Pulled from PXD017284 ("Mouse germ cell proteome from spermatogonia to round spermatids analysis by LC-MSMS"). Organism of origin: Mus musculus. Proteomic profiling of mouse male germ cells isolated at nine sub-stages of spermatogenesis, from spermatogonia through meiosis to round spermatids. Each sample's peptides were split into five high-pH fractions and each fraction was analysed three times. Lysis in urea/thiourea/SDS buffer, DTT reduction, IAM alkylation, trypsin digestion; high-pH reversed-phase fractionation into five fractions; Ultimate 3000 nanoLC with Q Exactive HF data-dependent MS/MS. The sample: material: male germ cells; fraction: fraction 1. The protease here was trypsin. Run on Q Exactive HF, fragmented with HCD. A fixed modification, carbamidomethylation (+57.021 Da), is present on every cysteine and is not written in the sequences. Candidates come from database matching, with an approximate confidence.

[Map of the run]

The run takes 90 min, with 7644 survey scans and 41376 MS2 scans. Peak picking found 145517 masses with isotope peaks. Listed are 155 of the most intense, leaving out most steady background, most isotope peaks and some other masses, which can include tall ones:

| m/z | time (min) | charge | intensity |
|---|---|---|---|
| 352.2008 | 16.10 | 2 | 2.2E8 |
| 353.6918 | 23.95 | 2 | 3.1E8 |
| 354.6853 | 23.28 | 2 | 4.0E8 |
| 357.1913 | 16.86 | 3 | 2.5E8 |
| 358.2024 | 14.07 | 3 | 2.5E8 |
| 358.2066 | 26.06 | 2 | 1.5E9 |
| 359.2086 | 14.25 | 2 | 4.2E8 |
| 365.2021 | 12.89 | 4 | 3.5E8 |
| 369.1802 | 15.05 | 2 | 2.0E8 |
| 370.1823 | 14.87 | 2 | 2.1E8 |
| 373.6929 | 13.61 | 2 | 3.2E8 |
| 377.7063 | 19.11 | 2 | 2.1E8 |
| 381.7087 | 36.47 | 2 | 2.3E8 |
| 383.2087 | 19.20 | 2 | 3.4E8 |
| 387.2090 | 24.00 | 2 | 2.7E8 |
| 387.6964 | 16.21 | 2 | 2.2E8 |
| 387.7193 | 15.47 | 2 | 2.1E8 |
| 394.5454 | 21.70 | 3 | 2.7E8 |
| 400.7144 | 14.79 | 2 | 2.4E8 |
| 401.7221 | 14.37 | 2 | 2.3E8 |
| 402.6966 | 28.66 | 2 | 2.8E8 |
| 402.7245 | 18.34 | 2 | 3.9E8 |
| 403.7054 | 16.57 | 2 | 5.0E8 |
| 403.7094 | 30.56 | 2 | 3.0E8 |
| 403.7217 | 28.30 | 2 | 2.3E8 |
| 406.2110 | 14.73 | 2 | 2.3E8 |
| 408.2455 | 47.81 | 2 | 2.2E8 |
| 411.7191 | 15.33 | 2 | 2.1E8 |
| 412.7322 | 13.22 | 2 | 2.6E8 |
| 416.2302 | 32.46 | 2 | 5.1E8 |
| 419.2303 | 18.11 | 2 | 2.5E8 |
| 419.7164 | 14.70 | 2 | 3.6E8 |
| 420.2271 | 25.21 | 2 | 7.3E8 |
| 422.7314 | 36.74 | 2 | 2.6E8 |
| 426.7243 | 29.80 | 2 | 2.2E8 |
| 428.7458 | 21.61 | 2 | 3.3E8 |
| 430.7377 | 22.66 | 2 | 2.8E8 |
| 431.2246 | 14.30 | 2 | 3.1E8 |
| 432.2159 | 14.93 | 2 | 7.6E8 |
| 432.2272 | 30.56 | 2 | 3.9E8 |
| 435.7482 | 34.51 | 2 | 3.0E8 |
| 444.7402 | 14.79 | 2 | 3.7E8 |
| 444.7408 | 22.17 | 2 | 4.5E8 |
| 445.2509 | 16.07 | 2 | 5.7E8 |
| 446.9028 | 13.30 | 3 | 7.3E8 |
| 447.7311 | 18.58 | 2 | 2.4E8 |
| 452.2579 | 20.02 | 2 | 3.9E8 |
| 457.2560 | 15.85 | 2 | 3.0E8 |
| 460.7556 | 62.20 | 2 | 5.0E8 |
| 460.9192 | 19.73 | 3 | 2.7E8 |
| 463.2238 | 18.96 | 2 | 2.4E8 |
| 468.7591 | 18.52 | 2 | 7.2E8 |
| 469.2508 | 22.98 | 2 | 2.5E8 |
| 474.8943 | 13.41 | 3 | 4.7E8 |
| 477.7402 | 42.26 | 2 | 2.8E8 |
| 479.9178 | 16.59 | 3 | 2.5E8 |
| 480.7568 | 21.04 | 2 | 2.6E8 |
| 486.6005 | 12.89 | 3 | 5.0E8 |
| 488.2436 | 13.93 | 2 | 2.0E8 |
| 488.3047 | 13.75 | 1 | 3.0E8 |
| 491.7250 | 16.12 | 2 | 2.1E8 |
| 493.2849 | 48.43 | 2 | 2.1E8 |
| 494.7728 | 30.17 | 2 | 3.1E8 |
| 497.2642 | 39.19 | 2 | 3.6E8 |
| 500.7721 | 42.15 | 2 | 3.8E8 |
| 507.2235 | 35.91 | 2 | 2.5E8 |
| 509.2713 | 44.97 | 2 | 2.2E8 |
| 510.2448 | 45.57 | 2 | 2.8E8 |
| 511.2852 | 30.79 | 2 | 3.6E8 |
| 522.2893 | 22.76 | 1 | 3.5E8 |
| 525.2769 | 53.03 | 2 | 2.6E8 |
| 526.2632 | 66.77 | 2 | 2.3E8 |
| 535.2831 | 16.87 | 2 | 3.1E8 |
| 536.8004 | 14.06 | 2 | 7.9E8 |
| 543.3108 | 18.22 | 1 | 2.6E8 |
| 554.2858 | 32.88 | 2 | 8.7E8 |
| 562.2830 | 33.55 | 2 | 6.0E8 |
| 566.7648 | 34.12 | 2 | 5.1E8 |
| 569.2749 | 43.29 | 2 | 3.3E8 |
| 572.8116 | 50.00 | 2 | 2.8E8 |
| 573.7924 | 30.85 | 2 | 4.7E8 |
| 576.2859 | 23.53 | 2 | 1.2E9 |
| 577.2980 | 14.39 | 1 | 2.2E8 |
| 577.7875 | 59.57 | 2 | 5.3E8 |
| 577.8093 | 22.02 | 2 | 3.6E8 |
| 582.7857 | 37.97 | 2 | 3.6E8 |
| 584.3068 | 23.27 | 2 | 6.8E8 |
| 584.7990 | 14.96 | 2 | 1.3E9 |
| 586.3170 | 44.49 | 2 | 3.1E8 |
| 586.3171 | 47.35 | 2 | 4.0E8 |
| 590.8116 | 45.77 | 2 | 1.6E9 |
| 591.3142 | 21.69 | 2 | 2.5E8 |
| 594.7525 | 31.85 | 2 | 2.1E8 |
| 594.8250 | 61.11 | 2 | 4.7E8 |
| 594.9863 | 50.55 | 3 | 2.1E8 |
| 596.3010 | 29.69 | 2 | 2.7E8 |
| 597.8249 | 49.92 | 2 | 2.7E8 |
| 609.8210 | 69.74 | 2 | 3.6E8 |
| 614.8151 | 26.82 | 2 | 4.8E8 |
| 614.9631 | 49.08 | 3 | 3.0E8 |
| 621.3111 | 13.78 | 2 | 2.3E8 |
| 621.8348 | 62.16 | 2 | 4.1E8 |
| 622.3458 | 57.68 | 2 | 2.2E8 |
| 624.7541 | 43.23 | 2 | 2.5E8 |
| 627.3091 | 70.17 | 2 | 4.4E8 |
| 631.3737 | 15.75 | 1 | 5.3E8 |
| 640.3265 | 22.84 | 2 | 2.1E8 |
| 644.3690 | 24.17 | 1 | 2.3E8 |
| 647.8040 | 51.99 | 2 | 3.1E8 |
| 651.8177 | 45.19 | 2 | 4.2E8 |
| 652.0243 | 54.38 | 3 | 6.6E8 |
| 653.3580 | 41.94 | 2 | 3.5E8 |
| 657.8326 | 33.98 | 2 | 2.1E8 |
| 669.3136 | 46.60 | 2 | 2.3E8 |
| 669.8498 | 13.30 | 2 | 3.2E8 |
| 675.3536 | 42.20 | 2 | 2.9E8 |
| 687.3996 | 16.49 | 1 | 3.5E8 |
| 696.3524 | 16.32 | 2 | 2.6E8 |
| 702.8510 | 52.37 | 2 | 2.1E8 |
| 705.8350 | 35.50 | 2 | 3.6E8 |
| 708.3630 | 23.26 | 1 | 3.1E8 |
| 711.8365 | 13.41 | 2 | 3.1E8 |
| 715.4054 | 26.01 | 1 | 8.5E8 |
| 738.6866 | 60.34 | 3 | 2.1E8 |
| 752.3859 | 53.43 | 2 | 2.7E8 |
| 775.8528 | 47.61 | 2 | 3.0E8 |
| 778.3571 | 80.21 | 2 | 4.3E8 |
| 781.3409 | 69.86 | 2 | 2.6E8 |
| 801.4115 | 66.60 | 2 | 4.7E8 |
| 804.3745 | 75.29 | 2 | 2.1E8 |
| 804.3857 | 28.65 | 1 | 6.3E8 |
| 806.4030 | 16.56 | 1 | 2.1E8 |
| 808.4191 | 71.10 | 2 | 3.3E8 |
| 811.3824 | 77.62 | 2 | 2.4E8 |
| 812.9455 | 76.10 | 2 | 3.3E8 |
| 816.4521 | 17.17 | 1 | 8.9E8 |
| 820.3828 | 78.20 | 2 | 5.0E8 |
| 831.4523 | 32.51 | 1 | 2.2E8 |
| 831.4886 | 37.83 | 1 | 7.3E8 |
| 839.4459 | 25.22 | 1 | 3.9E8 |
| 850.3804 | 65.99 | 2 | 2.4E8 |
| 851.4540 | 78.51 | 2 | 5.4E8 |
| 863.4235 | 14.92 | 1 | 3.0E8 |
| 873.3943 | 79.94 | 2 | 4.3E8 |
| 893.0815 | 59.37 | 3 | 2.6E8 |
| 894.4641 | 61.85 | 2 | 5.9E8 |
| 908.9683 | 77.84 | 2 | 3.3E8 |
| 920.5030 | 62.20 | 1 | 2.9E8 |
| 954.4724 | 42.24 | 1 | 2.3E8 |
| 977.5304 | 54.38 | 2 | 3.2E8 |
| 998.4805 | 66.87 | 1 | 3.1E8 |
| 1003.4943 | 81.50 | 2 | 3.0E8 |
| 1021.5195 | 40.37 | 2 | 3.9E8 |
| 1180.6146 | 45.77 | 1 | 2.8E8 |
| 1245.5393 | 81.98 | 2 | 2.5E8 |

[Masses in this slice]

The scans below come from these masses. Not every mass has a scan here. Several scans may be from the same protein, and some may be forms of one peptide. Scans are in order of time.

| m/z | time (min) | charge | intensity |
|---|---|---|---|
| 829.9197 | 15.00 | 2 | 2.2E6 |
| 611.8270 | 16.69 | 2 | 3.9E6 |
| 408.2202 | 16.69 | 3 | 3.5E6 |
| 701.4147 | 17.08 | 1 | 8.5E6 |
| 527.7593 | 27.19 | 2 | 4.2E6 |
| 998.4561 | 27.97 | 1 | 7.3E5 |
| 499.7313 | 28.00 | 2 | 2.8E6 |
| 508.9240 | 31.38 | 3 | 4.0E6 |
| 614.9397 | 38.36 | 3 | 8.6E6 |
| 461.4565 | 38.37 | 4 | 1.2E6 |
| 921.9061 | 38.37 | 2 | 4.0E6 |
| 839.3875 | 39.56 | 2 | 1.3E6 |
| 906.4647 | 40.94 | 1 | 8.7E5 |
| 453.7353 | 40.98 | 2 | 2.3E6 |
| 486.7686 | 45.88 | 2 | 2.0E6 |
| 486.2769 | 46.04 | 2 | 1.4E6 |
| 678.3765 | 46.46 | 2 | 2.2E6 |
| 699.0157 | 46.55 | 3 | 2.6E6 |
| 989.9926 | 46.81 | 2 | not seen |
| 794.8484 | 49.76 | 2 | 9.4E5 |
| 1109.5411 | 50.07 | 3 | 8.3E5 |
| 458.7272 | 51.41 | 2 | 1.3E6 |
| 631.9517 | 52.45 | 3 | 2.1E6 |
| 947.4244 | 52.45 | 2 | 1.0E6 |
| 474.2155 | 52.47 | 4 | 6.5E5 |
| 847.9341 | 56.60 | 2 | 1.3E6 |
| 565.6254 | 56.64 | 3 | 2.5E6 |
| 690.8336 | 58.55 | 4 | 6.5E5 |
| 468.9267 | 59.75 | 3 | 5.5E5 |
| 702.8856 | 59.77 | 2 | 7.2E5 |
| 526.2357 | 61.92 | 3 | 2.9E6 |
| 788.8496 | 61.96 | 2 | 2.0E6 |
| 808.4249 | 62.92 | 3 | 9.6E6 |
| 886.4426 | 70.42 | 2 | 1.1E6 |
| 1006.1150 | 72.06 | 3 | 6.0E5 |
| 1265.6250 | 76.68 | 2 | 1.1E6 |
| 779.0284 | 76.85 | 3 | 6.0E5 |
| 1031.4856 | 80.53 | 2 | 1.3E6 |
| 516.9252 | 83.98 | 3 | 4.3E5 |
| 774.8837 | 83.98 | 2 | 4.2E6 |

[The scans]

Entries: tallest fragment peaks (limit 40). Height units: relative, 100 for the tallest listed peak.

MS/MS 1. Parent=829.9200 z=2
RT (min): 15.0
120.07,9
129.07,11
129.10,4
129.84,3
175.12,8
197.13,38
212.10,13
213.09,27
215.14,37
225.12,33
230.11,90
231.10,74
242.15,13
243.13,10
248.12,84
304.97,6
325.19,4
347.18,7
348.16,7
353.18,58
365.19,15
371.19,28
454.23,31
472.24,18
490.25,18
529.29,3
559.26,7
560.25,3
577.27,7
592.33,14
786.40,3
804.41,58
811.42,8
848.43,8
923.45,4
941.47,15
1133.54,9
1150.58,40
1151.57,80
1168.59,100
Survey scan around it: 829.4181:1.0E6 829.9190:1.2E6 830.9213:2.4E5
Peak labels: -
Best match: unknown

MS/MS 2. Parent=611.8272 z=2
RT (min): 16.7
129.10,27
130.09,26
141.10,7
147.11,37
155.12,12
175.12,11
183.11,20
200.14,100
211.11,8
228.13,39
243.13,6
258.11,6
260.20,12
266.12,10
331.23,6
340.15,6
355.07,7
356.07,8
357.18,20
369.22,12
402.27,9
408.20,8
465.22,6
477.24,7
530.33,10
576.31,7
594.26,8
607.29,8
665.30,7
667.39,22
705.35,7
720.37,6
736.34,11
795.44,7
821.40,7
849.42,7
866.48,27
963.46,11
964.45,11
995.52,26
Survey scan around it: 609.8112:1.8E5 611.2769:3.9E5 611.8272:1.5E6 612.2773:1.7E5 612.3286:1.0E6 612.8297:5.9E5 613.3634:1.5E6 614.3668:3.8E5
Peak labels:
147.11,y1 +K
260.20,y2 +I
331.23,y3 +A
402.27,y4 +A
530.33,y5 +Q
667.39,y6 +H
795.44,y7 +Q
866.48,y8 +A
995.52,y9 +E
228.13,b2 +NL
357.18,b3 +E
963.46,b9
129.10,y1-H2O
130.09,y1-NH3
211.11,b2-NH3
340.15,b3-NH3
200.14,a2
243.13,int(LE)
266.12,int(QH)
408.20,int(HQAA)
465.22,int(AQHQ)
Best match: NLEAQHQAAIK (99%)
Probable co-eluting peptide: QEMQEVQSSR (2+), giving y1 175.12, b2 258.11, y4 477.24, y5 576.31, y6 705.35, y8 964.45

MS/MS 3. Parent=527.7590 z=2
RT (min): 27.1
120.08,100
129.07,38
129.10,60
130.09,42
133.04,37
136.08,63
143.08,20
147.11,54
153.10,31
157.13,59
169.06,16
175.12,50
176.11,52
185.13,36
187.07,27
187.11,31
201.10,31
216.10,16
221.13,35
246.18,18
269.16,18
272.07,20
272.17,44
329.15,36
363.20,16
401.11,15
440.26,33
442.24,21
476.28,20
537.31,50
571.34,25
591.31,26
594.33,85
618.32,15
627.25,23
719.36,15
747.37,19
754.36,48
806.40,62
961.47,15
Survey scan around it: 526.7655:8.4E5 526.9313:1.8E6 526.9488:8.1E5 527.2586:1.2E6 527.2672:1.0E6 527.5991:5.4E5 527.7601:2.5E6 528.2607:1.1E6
Peak labels:
175.12,y1 +R
363.20,y3 +ST
476.28,y4 +L
591.31,y5 +D
719.36,y6 +Q
806.40,y7 +S
221.13,a2
120.08,immonium F
Best match: FTSQDLSTR (98%)
Probable co-eluting peptide: EGLCGPPAPR (2+), giving b2 187.07, y2 272.17, y4 440.26, y5 537.31, y6 594.33, y7 754.36

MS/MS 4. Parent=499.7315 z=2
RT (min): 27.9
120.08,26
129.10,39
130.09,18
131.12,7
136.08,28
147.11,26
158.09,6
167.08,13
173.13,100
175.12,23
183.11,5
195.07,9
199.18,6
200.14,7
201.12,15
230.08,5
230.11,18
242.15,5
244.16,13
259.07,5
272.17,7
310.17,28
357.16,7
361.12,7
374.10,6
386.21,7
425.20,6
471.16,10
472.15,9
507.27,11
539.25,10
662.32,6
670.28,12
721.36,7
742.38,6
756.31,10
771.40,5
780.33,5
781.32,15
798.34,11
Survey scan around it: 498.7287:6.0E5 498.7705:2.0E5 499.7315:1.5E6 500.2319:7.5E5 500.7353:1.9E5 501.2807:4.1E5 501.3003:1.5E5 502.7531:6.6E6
Peak labels:
147.11,y1 +K
310.17,y2 +Y
425.20,y3 +D
539.25,y4 +N
670.28,y5 +M
798.34,y6 +Q
201.12,b2 +SL
129.10,y1-H2O
130.09,y1-NH3
780.33,y6-H2O
781.32,y6-NH3
183.11,b2-H2O
173.13,a2
230.08,int(ND)
242.15,int(LQ)
361.12,int(MND)
136.08,immonium Y
Best match: SLQMNDYK (99%)

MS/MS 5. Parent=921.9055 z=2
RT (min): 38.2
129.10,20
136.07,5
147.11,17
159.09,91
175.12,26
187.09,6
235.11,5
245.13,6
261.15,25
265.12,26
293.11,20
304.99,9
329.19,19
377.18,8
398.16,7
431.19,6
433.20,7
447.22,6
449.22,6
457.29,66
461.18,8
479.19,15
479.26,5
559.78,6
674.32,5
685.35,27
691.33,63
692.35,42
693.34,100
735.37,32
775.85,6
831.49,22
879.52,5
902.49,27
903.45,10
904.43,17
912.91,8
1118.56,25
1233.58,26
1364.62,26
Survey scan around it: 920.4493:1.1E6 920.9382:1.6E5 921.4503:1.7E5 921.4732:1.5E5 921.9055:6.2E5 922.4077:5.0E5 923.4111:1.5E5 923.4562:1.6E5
Peak labels:
147.11,y1 +K
457.29,y4 +PGR
902.49,y8
1118.56,y10 +SE
559.78,y10²⁺
1233.58,y11 +D
1364.62,y12 +M
775.85,y13²⁺ +W
293.11,b2 +EY
479.19,b3 +W
129.10,y1-H2O
461.18,b3-H2O
265.12,a2
912.91,p-H2O²⁺
136.07,immonium Y
159.09,immonium W
Best match: EYWMDSEGEMKPGRK (99%)

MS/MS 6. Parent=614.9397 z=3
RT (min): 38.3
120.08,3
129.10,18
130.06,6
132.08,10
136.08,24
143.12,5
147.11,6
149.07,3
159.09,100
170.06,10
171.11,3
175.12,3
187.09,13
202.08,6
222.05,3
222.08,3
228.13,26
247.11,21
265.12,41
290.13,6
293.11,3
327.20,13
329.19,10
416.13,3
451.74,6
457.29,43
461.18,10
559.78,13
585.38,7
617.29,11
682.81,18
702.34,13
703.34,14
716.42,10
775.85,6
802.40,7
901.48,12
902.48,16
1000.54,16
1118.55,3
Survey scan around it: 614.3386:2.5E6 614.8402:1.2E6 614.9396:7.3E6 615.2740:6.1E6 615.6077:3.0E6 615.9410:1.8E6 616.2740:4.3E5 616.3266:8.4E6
Same neutral mass as scan 5, in a different charge state and at about the same time. Recurring here: scan 5's b2, y1, y4, y8, y10, y10²⁺ and y13²⁺.
Peak labels:
147.11,y1 +K
457.29,y4 +PGR
585.38,y5 +K
716.42,y6 +M
902.48,y8 +GE
451.74,y8²⁺
1118.55,y10 +SE
559.78,y10²⁺
617.29,y11²⁺ +D
682.81,y12²⁺ +M
775.85,y13²⁺ +W
293.11,b2 +EY
129.10,y1-H2O
461.18,b3-H2O
265.12,a2
136.08,immonium Y
159.09,immonium W
Best match: EYWMDSEGEMKPGRK (99%)

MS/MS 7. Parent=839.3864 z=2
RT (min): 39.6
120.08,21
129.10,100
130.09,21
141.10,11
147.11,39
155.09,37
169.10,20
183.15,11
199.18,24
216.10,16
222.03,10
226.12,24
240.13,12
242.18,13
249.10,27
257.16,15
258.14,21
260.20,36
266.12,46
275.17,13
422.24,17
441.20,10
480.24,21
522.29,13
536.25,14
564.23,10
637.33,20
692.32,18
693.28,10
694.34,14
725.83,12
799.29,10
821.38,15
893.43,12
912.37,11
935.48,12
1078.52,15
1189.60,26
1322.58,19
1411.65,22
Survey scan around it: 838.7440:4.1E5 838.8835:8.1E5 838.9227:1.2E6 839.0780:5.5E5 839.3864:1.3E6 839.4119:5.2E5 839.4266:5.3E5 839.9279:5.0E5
Peak labels:
147.11,y1 +K
275.17,y2 +Q
422.24,y3 +F
637.33,y5 +SQ
935.48,y8 +GLQ
1411.65,y12
266.12,b2 +HQ
799.29,b7
564.23,b10²⁺ +LQS
129.10,y1-H2O
130.09,y1-NH3
257.16,y2-H2O
258.14,y2-NH3
249.10,b2-NH3
693.28,b12-NH3²⁺
120.08,immonium F
Best match: HQSEMEGLQSQFQK via the M+1 peak (99%)

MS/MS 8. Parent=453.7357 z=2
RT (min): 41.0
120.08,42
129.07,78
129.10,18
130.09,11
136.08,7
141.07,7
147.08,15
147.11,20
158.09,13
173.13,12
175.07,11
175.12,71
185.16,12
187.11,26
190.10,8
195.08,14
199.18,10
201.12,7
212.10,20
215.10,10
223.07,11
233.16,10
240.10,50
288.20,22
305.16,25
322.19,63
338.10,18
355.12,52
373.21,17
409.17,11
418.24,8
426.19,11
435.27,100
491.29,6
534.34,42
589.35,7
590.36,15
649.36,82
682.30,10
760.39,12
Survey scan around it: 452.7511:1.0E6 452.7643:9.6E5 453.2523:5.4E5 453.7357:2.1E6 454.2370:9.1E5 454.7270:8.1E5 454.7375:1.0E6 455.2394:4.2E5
Peak labels:
175.12,y1 +R
322.19,y2 +F
435.27,y3 +L
534.34,y4 +V
649.36,y5 +D
158.09,y1-NH3
305.16,y2-NH3
418.24,y3-NH3
760.39,y6-NH3
240.10,b2-H2O
355.12,b3-H2O
187.11,int(DV-CO)
215.10,int(DV)
120.08,immonium F
Best match: EQDVLFR (99%)

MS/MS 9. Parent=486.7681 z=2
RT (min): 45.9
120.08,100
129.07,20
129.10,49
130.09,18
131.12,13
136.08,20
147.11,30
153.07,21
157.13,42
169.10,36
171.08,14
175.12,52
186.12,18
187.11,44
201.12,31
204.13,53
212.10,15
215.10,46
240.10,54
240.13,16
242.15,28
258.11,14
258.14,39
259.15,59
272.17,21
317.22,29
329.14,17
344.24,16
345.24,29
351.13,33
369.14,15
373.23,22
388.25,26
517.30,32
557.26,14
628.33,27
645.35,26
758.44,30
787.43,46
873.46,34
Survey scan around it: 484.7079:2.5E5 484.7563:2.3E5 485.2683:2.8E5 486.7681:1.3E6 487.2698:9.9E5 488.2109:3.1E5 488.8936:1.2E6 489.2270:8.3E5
Peak labels:
147.11,y1 +K
204.13,y2 +G
317.22,y3 +L
388.25,y4 +A
517.30,y5 +E
645.35,y6 +Q
758.44,y7 +L
873.46,y8 +D
215.10,b2 +VD
129.10,y1-H2O
130.09,y1-NH3
186.12,y2-H2O
628.33,y6-NH3
187.11,a2
242.15,int(ALG)
329.14,int(QEA)
Best match: VDLQEALGK (99%)

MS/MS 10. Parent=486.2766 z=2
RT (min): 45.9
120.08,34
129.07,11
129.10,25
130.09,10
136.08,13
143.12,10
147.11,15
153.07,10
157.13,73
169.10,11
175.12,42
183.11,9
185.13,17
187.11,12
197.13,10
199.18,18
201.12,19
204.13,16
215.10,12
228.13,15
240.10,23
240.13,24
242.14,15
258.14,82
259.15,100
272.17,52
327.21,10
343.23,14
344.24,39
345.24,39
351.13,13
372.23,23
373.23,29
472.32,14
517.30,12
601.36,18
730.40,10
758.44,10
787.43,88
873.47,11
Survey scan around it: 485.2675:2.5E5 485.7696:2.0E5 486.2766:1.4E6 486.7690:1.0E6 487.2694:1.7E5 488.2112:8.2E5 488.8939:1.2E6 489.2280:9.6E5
Peak labels:
147.11,y1 +K
601.36,y6
730.40,y7 +E
787.43,y8 +G
185.13,b2 +AL
129.10,y1-H2O
130.09,y1-NH3
157.13,a2
Best match: ALGEANGVLK (65%) or ALGEEALLR (20%)
Another sequence also explains some of the peaks.

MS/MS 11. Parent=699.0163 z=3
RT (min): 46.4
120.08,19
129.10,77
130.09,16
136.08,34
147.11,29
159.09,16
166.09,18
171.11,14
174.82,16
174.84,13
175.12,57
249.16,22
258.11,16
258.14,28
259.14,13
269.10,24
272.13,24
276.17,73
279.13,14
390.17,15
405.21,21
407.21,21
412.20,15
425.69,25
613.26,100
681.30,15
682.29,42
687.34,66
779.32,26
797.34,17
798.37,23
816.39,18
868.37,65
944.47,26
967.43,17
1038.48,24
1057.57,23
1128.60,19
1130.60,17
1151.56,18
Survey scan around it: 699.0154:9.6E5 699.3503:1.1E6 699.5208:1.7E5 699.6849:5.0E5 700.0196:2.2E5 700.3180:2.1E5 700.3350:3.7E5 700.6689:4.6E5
Peak labels:
147.11,y1 +K
687.34,y5
816.39,y6 +E
944.47,y7 +K
1057.57,y8 +L
1128.60,y9 +A
272.13,b2 +RD
613.26,b5 +PED
797.34,b7 +PS
868.37,b8 +A
967.43,b9 +V
1038.48,b10 +A
1151.56,b11 +L
129.10,y1-H2O
130.09,y1-NH3
258.14,y2-H2O
798.37,y6-H2O
779.32,b7-H2O
390.17,b7-H2O²⁺
425.69,b8-H2O²⁺
171.11,int(AV)
258.11,int(QE)
412.20,int(PWQ)
159.09,immonium W
Best match: RDPEDPSAVALKEPWQEK (99%)

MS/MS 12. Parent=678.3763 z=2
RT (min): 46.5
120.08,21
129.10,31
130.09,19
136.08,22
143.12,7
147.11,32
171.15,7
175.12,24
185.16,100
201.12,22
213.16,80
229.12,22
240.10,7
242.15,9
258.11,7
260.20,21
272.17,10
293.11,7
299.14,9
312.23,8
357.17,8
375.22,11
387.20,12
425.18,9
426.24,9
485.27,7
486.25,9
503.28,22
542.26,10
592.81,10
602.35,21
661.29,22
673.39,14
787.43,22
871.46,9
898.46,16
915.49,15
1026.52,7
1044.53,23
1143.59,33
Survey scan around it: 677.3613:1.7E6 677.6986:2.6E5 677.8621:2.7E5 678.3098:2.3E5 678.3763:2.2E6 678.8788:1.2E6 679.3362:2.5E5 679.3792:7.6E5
Peak labels:
147.11,y1 +K
260.20,y2 +L
375.22,y3 +D
503.28,y4 +Q
602.35,y5 +V
673.39,y6 +A
787.43,y7 +N
915.49,y8 +Q
1044.53,y9 +E
1143.59,y10 +V
213.16,b2 +LV
312.23,b3 +V
129.10,y1-H2O
130.09,y1-NH3
485.27,y4-H2O
486.25,y4-NH3
898.46,y8-NH3
1026.52,y9-H2O
185.16,a2
201.12,int(VE-CO)
229.12,int(VE)
240.10,int(EQ-H2O)
258.11,int(EQ)
357.17,int(VEQ)
Best match: LVVEQNAVQDLK (99%)

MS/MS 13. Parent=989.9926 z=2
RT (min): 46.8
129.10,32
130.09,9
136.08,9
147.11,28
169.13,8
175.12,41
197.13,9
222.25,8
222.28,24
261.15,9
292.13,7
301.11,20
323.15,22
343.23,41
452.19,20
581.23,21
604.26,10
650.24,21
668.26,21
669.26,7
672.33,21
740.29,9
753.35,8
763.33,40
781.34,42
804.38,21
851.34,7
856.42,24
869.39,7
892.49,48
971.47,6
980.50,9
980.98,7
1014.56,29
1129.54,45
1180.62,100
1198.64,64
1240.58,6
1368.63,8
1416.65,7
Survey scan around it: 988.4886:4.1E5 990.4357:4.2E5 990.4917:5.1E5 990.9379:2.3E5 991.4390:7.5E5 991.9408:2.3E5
Peak labels:
147.11,y1 +K
343.23,y3 +PV
1014.56,y10
1198.64,y12 +PS
323.15,b4
452.19,b5 +E
581.23,b6 +E
668.26,b7 +S
781.34,b8 +I
129.10,y1-H2O
130.09,y1-NH3
650.24,b7-H2O
763.33,b8-H2O
753.35,a8
980.98,p-H2O²⁺
169.13,int(VP-CO)
197.13,int(VP)
136.08,immonium Y
Best match: AGGHEESIPSPPGYSAVPVK (90%)

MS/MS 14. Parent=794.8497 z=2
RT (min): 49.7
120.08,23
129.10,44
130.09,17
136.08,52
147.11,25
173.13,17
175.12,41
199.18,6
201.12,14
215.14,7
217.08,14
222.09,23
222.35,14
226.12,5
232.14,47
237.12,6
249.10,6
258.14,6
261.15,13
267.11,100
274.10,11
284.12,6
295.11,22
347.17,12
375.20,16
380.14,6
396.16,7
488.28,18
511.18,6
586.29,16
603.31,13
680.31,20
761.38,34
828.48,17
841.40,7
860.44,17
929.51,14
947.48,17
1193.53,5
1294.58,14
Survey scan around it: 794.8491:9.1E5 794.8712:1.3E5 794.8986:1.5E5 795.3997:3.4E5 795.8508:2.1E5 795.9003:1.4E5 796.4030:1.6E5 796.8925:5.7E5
Peak labels:
147.11,y1 +K
261.15,y2 +N
375.20,y3 +N
488.28,y4 +L
603.31,y5 +D
761.38,y7 +SA
860.44,y8 +V
947.48,y9 +S
1294.58,y12 +TDM
295.11,b2 +MY
396.16,b3 +T
511.18,b4 +D
129.10,y1-H2O
130.09,y1-NH3
267.11,a2
217.08,int(TD)
258.14,int(VSA)
274.10,int(SAD)
380.14,int(YTD)
136.08,immonium Y
Best match: MYTDMSVSADLNNK (99%)

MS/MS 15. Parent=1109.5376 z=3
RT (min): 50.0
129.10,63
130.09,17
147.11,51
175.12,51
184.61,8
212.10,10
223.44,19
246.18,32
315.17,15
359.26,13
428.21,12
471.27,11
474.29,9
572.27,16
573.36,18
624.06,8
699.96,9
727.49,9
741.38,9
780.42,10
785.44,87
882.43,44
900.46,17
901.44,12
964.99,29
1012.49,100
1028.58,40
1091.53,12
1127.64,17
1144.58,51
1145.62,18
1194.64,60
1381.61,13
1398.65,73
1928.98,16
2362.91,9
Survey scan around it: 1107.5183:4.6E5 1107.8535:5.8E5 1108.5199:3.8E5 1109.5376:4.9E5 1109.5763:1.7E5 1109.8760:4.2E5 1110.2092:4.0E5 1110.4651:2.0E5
Peak labels:
147.11,y1 +K
246.18,y2 +V
359.26,y3 +I
474.29,y4 +D
573.36,y5 +V
785.44,y7 +PD
900.46,y8 +D
1028.58,y9 +K
1127.64,y10 +V
1928.98,y18
964.99,y18²⁺
315.17,b3 +KAD
572.27,b5 +QE
882.43,b9
1398.65,b14
129.10,y1-H2O
130.09,y1-NH3
1381.61,b14-NH3
428.21,int(PGVSS)
Best match: KADQEGPGVSSENVPESSSSNIVKDPDVDIVK (90%)

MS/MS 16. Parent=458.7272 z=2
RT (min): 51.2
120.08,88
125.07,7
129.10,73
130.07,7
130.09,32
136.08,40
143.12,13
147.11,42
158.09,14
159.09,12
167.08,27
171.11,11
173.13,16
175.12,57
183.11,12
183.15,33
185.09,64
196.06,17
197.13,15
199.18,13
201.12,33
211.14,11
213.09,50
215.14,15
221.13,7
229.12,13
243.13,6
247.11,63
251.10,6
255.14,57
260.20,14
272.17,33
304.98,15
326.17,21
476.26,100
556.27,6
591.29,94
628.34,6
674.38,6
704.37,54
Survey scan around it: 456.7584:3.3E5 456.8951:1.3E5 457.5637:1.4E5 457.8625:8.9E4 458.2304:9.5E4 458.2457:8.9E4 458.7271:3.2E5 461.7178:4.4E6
Peak labels:
175.12,y1 +R
272.17,y2 +P
476.26,y4 +GF
591.29,y5 +D
704.37,y6 +L
213.09,b2 +DP
326.17,b3 +L
158.09,y1-NH3
255.14,y2-NH3
185.09,a2
183.15,int(PL-CO)
201.12,int(LD-CO)
211.14,int(PL)
229.12,int(LD)
120.08,immonium F
Best match: DPLDGFPR (99%)

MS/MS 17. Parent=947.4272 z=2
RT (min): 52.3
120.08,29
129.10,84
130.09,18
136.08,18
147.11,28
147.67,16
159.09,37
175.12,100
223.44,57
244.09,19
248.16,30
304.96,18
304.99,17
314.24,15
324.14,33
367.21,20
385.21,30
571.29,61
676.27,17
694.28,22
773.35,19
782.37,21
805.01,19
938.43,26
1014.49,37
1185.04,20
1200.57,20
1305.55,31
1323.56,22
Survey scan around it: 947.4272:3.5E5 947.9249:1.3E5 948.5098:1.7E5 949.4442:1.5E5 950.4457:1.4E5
Peak labels:
147.11,y1 +K
248.16,y2 +T
385.21,y3 +H
571.29,y4 +W
773.35,y6 +SD
1014.49,y8 +LQ
1200.57,y9 +W
782.37,y12²⁺ +PEH
244.09,b2 +EN
694.28,b6
1323.56,b11
129.10,y1-H2O
130.09,y1-NH3
367.21,y3-H2O
676.27,b6-H2O
1305.55,b11-H2O
938.43,p-H2O²⁺
324.14,int(HW)
159.09,immonium W
Best match: ENSPEHWLQSDWHTK (99%)

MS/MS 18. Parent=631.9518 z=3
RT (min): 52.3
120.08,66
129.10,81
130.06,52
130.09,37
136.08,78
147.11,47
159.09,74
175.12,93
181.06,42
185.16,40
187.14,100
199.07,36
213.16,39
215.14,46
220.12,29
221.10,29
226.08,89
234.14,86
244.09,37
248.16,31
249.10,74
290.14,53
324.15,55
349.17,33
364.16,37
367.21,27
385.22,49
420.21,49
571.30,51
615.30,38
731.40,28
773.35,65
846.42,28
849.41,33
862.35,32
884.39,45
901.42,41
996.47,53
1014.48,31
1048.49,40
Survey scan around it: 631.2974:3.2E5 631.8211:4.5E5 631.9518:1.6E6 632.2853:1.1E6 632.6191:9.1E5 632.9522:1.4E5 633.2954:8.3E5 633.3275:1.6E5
Same neutral mass as scan 17, at another charge and at about the same time. Recurring here: scan 17's b2, y1, y2, y3, y4, y6 and y8.
Peak labels:
147.11,y1 +K
248.16,y2 +T
385.22,y3 +H
571.30,y4 +W
773.35,y6 +SD
901.42,y7 +Q
1014.48,y8 +L
244.09,b2 +EN
129.10,y1-H2O
130.09,y1-NH3
367.21,y3-H2O
884.39,y7-NH3
996.47,y8-H2O
226.08,b2-H2O
862.35,b7-H2O
364.16,int(PEH)
159.09,immonium W
Best match: ENSPEHWLQSDWHTK (99%)

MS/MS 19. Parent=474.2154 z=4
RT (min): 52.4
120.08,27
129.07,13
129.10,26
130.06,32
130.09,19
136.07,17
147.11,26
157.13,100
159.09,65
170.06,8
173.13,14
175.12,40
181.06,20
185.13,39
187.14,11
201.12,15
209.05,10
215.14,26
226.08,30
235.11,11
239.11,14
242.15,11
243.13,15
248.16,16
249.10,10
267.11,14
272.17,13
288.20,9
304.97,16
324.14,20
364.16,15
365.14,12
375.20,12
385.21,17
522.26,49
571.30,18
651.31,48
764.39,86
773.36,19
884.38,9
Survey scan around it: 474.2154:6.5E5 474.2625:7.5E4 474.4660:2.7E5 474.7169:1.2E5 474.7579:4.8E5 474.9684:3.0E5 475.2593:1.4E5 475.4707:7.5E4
Same neutral mass as scan 18, at another charge and at about the same time. Recurring here: scan 18's y1, y2, y3, y4 and y6.
Peak labels:
147.11,y1 +K
248.16,y2 +T
385.21,y3 +H
571.30,y4 +W
773.36,y6 +SD
129.10,y1-H2O
130.09,y1-NH3
884.38,y7-NH3
226.08,b2-H2O
364.16,int(PEH)
159.09,immonium W
Best match: ENSPEHWLQSDWHTK (90%)

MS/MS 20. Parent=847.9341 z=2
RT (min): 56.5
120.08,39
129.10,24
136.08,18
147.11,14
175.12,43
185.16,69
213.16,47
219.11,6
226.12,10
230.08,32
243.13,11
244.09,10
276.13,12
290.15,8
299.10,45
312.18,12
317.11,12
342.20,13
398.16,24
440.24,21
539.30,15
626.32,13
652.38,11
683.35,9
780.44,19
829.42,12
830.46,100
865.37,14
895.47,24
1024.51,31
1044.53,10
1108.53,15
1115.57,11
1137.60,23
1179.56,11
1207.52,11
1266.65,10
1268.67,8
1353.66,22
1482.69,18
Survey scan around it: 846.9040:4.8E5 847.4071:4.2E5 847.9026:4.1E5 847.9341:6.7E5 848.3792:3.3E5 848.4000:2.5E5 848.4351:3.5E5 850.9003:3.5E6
Peak labels:
175.12,y1 +R
312.18,y2 +H
440.24,y3 +Q
539.30,y4 +V
652.38,y5 +L
780.44,y6 +Q
895.47,y7 +D
1024.51,y8 +E
1137.60,y9 +L
1266.65,y10 +E
1353.66,y11 +S
213.16,b2 +VL
342.20,b3 +E
185.16,a2
243.13,int(LE)
244.09,int(DQ)
Best match: VLESELEDQLVQHR (99%)

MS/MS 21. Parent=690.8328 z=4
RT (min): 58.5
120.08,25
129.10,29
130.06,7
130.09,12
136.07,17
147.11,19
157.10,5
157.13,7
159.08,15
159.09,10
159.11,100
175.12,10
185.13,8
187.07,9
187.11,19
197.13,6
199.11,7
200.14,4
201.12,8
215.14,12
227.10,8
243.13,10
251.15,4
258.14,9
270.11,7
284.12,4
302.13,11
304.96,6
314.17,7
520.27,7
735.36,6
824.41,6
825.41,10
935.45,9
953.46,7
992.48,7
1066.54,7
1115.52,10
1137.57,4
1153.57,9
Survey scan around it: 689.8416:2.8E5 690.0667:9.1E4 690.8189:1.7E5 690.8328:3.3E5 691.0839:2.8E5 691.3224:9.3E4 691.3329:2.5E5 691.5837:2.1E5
Peak labels:
147.11,y1 +K
735.36,y6
1115.52,y10
187.11,b2 +SV
302.13,b3 +D
129.10,y1-H2O
130.09,y1-NH3
258.14,y2-NH3
284.12,b3-H2O
159.11,a2
Best match: SVDAEGLLHQAGPQELGDAHTVEMQK (60%)

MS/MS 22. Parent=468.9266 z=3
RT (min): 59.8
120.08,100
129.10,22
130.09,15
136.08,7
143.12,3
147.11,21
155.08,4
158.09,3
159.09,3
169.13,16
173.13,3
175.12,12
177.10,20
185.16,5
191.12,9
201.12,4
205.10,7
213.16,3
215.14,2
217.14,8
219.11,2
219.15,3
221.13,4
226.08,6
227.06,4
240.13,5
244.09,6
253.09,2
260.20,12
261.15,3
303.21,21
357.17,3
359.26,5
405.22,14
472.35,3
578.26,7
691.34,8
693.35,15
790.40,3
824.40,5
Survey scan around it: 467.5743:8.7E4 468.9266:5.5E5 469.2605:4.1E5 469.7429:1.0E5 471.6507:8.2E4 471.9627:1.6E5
Peak labels:
147.11,y1 +K
260.20,y2 +I
359.26,y3 +V
472.35,y4 +L
129.10,y1-H2O
130.09,y1-NH3
240.13,b2-H2O
177.10,int(GF-CO)
185.16,int(LV-CO)
205.10,int(GF)
213.16,int(LV)
226.08,int(NE-H2O)
244.09,int(NE)
357.17,int(NEL)
120.08,immonium F
Best match: EKLDGFNELVIK (90%)

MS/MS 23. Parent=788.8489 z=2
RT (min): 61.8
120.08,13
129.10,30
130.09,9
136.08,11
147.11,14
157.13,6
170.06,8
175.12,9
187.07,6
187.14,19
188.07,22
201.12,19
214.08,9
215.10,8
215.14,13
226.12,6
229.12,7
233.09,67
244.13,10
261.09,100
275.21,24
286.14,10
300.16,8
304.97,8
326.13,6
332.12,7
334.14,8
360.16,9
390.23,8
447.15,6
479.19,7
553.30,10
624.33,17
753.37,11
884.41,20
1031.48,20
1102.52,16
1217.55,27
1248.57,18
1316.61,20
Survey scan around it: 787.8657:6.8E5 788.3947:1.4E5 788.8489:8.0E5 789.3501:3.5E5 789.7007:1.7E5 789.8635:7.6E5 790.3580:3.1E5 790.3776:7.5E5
Peak labels:
147.11,y1 +K
275.21,y2 +K
390.23,y3 +D
553.30,y4 +Y
624.33,y5 +A
753.37,y6 +E
884.41,y7 +M
1031.48,y8 +F
1102.52,y9 +A
1217.55,y10 +D
1316.61,y11 +V
261.09,b2 +ME
360.16,b3 +V
129.10,y1-H2O
130.09,y1-NH3
233.09,a2
187.07,int(DA)
201.12,int(EV-CO)
215.10,int(VD)
229.12,int(EV)
244.13,int(DK)
286.14,int(VDA)
332.12,int(MEA)
334.14,int(DAF)
479.19,int(AFME)
120.08,immonium F
136.08,immonium Y
Best match: MEVDAFMEAYDKK (99%)

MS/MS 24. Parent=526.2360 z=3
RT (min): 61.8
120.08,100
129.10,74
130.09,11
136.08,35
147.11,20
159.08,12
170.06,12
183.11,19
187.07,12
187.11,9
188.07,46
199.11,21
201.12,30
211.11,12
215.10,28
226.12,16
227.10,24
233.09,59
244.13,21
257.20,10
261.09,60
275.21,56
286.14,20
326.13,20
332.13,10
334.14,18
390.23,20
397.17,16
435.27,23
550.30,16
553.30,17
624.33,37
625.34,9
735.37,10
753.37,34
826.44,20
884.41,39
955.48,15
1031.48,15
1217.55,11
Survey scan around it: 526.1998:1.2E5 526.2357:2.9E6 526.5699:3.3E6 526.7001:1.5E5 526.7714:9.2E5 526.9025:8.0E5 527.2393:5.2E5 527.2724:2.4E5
The same neutral mass as scan 23, at another charge and at about the same time. The peaks in common include that scan's y2, y3, y4, y5, y6, y7, y8 and y10.
Peak labels:
147.11,y1 +K
275.21,y2 +K
390.23,y3 +D
553.30,y4 +Y
624.33,y5 +A
753.37,y6 +E
884.41,y7 +M
1031.48,y8 +F
1217.55,y10 +DA
261.09,b2 +ME
129.10,y1-H2O
130.09,y1-NH3
257.20,y2-H2O
187.11,y3-NH3²⁺
735.37,y6-H2O
233.09,a2
159.08,int(DA-CO)
187.07,int(DA)
215.10,int(VD)
244.13,int(DK)
286.14,int(VDA)
332.13,int(MEA)
334.14,int(DAF)
120.08,immonium F
136.08,immonium Y
Best match: MEVDAFMEAYDKK (99%)

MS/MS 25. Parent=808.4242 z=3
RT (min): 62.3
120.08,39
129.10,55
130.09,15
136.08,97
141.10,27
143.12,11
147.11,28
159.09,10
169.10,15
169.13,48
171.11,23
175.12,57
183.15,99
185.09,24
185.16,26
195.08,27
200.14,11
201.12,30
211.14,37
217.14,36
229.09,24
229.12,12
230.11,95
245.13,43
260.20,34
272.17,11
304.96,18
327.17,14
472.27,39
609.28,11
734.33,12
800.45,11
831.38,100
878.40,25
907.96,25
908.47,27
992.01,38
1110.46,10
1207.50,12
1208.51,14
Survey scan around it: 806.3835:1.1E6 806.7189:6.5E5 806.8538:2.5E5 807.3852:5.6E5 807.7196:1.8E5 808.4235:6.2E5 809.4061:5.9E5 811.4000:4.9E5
Peak labels: -
Best match: no reliable match

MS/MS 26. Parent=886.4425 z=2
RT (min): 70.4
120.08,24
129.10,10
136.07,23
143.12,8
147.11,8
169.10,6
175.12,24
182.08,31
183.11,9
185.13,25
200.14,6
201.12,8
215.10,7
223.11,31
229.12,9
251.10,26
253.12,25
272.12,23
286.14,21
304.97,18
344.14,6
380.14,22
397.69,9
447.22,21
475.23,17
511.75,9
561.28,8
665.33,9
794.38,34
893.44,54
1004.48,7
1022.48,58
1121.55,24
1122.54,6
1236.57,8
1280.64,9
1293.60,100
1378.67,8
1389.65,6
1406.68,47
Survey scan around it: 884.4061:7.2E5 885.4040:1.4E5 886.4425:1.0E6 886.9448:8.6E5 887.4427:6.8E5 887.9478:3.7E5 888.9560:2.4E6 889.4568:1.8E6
Peak labels:
182.08,y1 +Y
253.12,y2 +A
665.33,b6
794.38,b7 +E
893.44,b8 +V
447.22,b8²⁺
1022.48,b9 +E
511.75,b9²⁺
1121.55,b10 +V
561.28,b10²⁺
1236.57,b11 +D
1293.60,b12 +G
1406.68,b13 +L
1004.48,b9-H2O
1389.65,b13-NH3
185.13,int(IA)
201.12,int(EV-CO)
215.10,int(VD)
229.12,int(EV)
272.12,int(VDG)
286.14,int(DGL)
344.14,int(EVD)
136.07,immonium Y
Best match: HTLGQQEVEVDGLIAY (99%)

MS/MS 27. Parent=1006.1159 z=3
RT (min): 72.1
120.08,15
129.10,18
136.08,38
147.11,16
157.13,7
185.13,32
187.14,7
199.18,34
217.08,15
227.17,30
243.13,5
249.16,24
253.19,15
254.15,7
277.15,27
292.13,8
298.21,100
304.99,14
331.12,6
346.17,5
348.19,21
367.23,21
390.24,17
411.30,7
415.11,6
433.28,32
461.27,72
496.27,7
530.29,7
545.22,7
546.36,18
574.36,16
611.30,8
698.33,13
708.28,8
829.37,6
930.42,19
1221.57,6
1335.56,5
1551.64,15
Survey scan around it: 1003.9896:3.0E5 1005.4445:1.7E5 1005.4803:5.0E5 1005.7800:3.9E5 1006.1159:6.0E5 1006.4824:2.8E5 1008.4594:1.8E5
Peak labels: -
Best match: no peptide assigned

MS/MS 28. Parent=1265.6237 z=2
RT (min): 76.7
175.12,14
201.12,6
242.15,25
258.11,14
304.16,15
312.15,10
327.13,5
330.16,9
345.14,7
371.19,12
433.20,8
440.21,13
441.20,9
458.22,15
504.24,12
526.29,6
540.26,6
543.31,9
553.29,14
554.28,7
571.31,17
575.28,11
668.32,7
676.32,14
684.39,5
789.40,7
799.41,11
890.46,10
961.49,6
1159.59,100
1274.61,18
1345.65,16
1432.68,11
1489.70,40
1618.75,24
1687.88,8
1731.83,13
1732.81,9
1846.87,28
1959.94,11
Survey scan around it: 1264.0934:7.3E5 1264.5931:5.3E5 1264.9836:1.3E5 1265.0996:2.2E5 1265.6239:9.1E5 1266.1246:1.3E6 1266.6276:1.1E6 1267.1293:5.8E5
Peak labels:
175.12,y1 +R
304.16,y2 +E
433.20,y3 +E
504.24,y4 +A
575.28,y5 +A
676.32,y6 +T
789.40,y7 +L
890.46,y8 +T
961.49,y9 +A
1159.59,y11 +PT
1274.61,y12 +D
1345.65,y13 +A
1432.68,y14 +S
1489.70,y15 +G
1618.75,y16 +E
1731.83,y17 +L
1846.87,y18 +D
1959.94,y19 +I
242.15,b2 +IQ
371.19,b3 +E
458.22,b4 +S
571.31,b5 +L
684.39,b6 +I
799.41,b7 +D
440.21,b4-H2O
441.20,b4-NH3
553.29,b5-H2O
554.28,b5-NH3
543.31,a5
201.12,int(SL)
258.11,int(QE)
312.15,int(ESL-H2O)
327.13,int(QES-H2O)
330.16,int(ESL)
345.14,int(QES)
Best match: IQESLIDLEGSADPTATLTAAEER (99%)

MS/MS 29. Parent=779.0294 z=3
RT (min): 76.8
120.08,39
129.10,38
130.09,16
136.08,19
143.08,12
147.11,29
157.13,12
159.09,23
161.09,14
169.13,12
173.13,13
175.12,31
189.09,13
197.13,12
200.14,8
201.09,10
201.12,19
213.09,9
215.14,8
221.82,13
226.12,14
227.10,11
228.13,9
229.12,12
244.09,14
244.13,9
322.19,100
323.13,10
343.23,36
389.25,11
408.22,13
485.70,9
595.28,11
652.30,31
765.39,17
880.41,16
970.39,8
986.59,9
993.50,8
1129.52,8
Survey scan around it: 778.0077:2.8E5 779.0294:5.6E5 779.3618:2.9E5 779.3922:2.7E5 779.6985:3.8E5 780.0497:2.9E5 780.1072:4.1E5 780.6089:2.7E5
Peak labels:
175.12,y1 +R
322.19,y2 +F
595.28,y5 +GTN[Deamidated]
652.30,y6 +G
765.39,y7 +L
880.41,y8 +D
993.50,y9 +L
189.09,b2 +ST
161.09,a2
228.13,int(LGG)
120.08,immonium F
Best match: STPDGTEHGEFLALDLGGTN[Deamidated]FR (90%)

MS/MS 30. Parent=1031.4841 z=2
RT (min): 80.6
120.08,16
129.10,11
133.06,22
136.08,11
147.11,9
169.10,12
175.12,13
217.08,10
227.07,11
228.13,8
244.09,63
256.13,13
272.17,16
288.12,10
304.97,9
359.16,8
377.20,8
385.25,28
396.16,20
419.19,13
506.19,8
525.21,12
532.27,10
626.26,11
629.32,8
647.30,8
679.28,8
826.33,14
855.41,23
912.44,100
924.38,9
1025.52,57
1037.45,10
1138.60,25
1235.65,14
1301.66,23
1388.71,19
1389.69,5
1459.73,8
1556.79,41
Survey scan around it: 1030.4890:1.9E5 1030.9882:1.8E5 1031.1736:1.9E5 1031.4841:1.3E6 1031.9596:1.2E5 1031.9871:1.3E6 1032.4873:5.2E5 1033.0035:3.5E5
Peak labels:
175.12,y1 +R
272.17,y2 +P
385.25,y3 +L
629.32,y5 +ED
855.41,y7 +PE
912.44,y8 +G
1025.52,y9 +I
1138.60,y10 +I
1301.66,y11 +Y
1388.71,y12 +S
1459.73,y13 +A
1556.79,y14 +P
244.09,b2 +DQ
506.19,b4 +FD
924.38,b8
1037.45,b9 +I
227.07,b2-NH3
169.10,int(PA)
256.13,int(PAS)
419.19,int(PASY)
532.27,int(PASYI)
120.08,immonium F
136.08,immonium Y
Best match: DQFDPASYIIGPEEDLPR (99%)

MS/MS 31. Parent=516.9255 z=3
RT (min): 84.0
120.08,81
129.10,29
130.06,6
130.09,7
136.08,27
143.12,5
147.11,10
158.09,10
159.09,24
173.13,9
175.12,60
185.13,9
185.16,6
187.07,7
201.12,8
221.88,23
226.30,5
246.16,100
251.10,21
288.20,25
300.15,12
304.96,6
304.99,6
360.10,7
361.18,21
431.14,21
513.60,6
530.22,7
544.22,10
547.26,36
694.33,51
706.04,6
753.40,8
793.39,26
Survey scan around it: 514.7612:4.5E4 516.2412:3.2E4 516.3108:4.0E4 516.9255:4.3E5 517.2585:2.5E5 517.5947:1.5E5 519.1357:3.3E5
Peak labels:
175.12,y1 +R
246.16,y2 +A
361.18,y3 +D
547.26,y4 +W
694.33,y5 +F
793.39,y6 +V
158.09,y1-NH3
185.13,int(AL)
187.07,int(DA)
300.15,int(DAL)
360.10,int(DED)
431.14,int(DEDA)
120.08,immonium F
159.09,immonium W
Best match: VDEDALLVFWDAR (99%)

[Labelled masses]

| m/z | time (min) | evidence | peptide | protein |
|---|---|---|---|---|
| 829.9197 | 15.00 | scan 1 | unknown | - |
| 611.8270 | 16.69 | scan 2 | NLEAQHQAAIK | Pcnt |
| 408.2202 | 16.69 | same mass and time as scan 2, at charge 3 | NLEAQHQAAIK | Pcnt |
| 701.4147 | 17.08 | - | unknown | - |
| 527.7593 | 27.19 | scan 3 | FTSQDLSTR | Wdr89 |
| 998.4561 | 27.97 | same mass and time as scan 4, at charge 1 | SLQMNDYK | Med23 |
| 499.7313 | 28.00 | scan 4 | SLQMNDYK | Med23 |
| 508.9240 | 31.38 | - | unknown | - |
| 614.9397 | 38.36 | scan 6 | EYWMDSEGEMKPGRK | Sub1 |
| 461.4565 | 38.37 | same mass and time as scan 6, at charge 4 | EYWMDSEGEMKPGRK | Sub1 |
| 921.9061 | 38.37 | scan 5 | EYWMDSEGEMKPGRK | Sub1 |
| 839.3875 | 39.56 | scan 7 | HQSEMEGLQSQFQK via the M+1 peak | Pcnt |
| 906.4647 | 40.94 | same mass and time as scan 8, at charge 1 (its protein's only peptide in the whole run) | EQDVLFR | Jade1 (rests on one peptide) |
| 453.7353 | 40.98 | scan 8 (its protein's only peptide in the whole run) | EQDVLFR | Jade1 (rests on one peptide) |
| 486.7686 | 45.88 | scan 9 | VDLQEALGK | Pcnt |
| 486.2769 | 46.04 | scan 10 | ALGEANGVLK (uncertain) | - |
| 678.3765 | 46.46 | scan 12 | LVVEQNAVQDLK | Pcnt |
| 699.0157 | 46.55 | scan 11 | RDPEDPSAVALKEPWQEK | Pi4kb |
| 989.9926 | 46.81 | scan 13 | AGGHEESIPSPPGYSAVPVK | Rrp7a |
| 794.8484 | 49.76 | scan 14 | MYTDMSVSADLNNK | Cul2 |
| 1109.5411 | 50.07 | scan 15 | KADQEGPGVSSENVPESSSSNIVKDPDVDIVK | Aplf |
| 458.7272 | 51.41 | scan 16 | DPLDGFPR | Pcnt |
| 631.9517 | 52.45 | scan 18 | ENSPEHWLQSDWHTK | Med23 |
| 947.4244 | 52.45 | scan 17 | ENSPEHWLQSDWHTK | Med23 |
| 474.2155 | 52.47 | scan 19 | ENSPEHWLQSDWHTK | Med23 |
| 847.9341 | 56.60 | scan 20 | VLESELEDQLVQHR | Pcnt |
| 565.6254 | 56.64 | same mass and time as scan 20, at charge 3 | VLESELEDQLVQHR | Pcnt |
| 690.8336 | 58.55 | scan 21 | SVDAEGLLHQAGPQELGDAHTVEMQK (uncertain) | Pcnt, if the peptide is right |
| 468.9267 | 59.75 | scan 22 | EKLDGFNELVIK | Pcnt |
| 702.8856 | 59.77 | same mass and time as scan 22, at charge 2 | EKLDGFNELVIK | Pcnt |
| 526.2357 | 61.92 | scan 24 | MEVDAFMEAYDKK | Rrp7a |
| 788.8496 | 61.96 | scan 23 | MEVDAFMEAYDKK | Rrp7a |
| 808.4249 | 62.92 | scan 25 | unknown | - |
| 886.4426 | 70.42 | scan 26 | HTLGQQEVEVDGLIAY | Amdhd2 |
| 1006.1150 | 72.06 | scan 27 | unknown | - |
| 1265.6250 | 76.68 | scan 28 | IQESLIDLEGSADPTATLTAAEER | Vps50 |
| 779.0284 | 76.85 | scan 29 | STPDGTEHGEFLALDLGGTN[Deamidated]FR | Hk2 |
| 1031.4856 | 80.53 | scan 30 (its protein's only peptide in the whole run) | DQFDPASYIIGPEEDLPR | Gatad1 (rests on one peptide) |
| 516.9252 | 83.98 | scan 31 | VDEDALLVFWDAR | Wdr89 |
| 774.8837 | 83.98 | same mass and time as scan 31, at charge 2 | VDEDALLVFWDAR | Wdr89 |

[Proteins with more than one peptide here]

- Scans 2, 7, 9, 12, 16, 20 and 22: 7 peptides of Pericentrin (Pcnt, P48725). These scans cover residues 242-255, 280-290, 1122-1130, 1215-1228, 1315-1326, 2062-2069 and 2240-2251 of its 2898 residues. Scan 21 may belong here too.
- Scans 3 and 31: 2 peptides of WD repeat-containing protein 89 (Wdr89, Q9D0R9). These scans cover residues 137-158 of its 386 residues.
- Scans 4, 17, 18 and 19: 2 peptides of Mediator of RNA polymerase II transcription subunit 23 (Med23, Q80YQ2). These scans cover residues 466-473 and 906-920 of its 1367 residues.
- Scans 13, 23 and 24: 2 peptides of Ribosomal RNA-processing protein 7 homolog A (Rrp7a, Q9D1C9). These scans cover residues 10-29 and 171-183 of its 280 residues.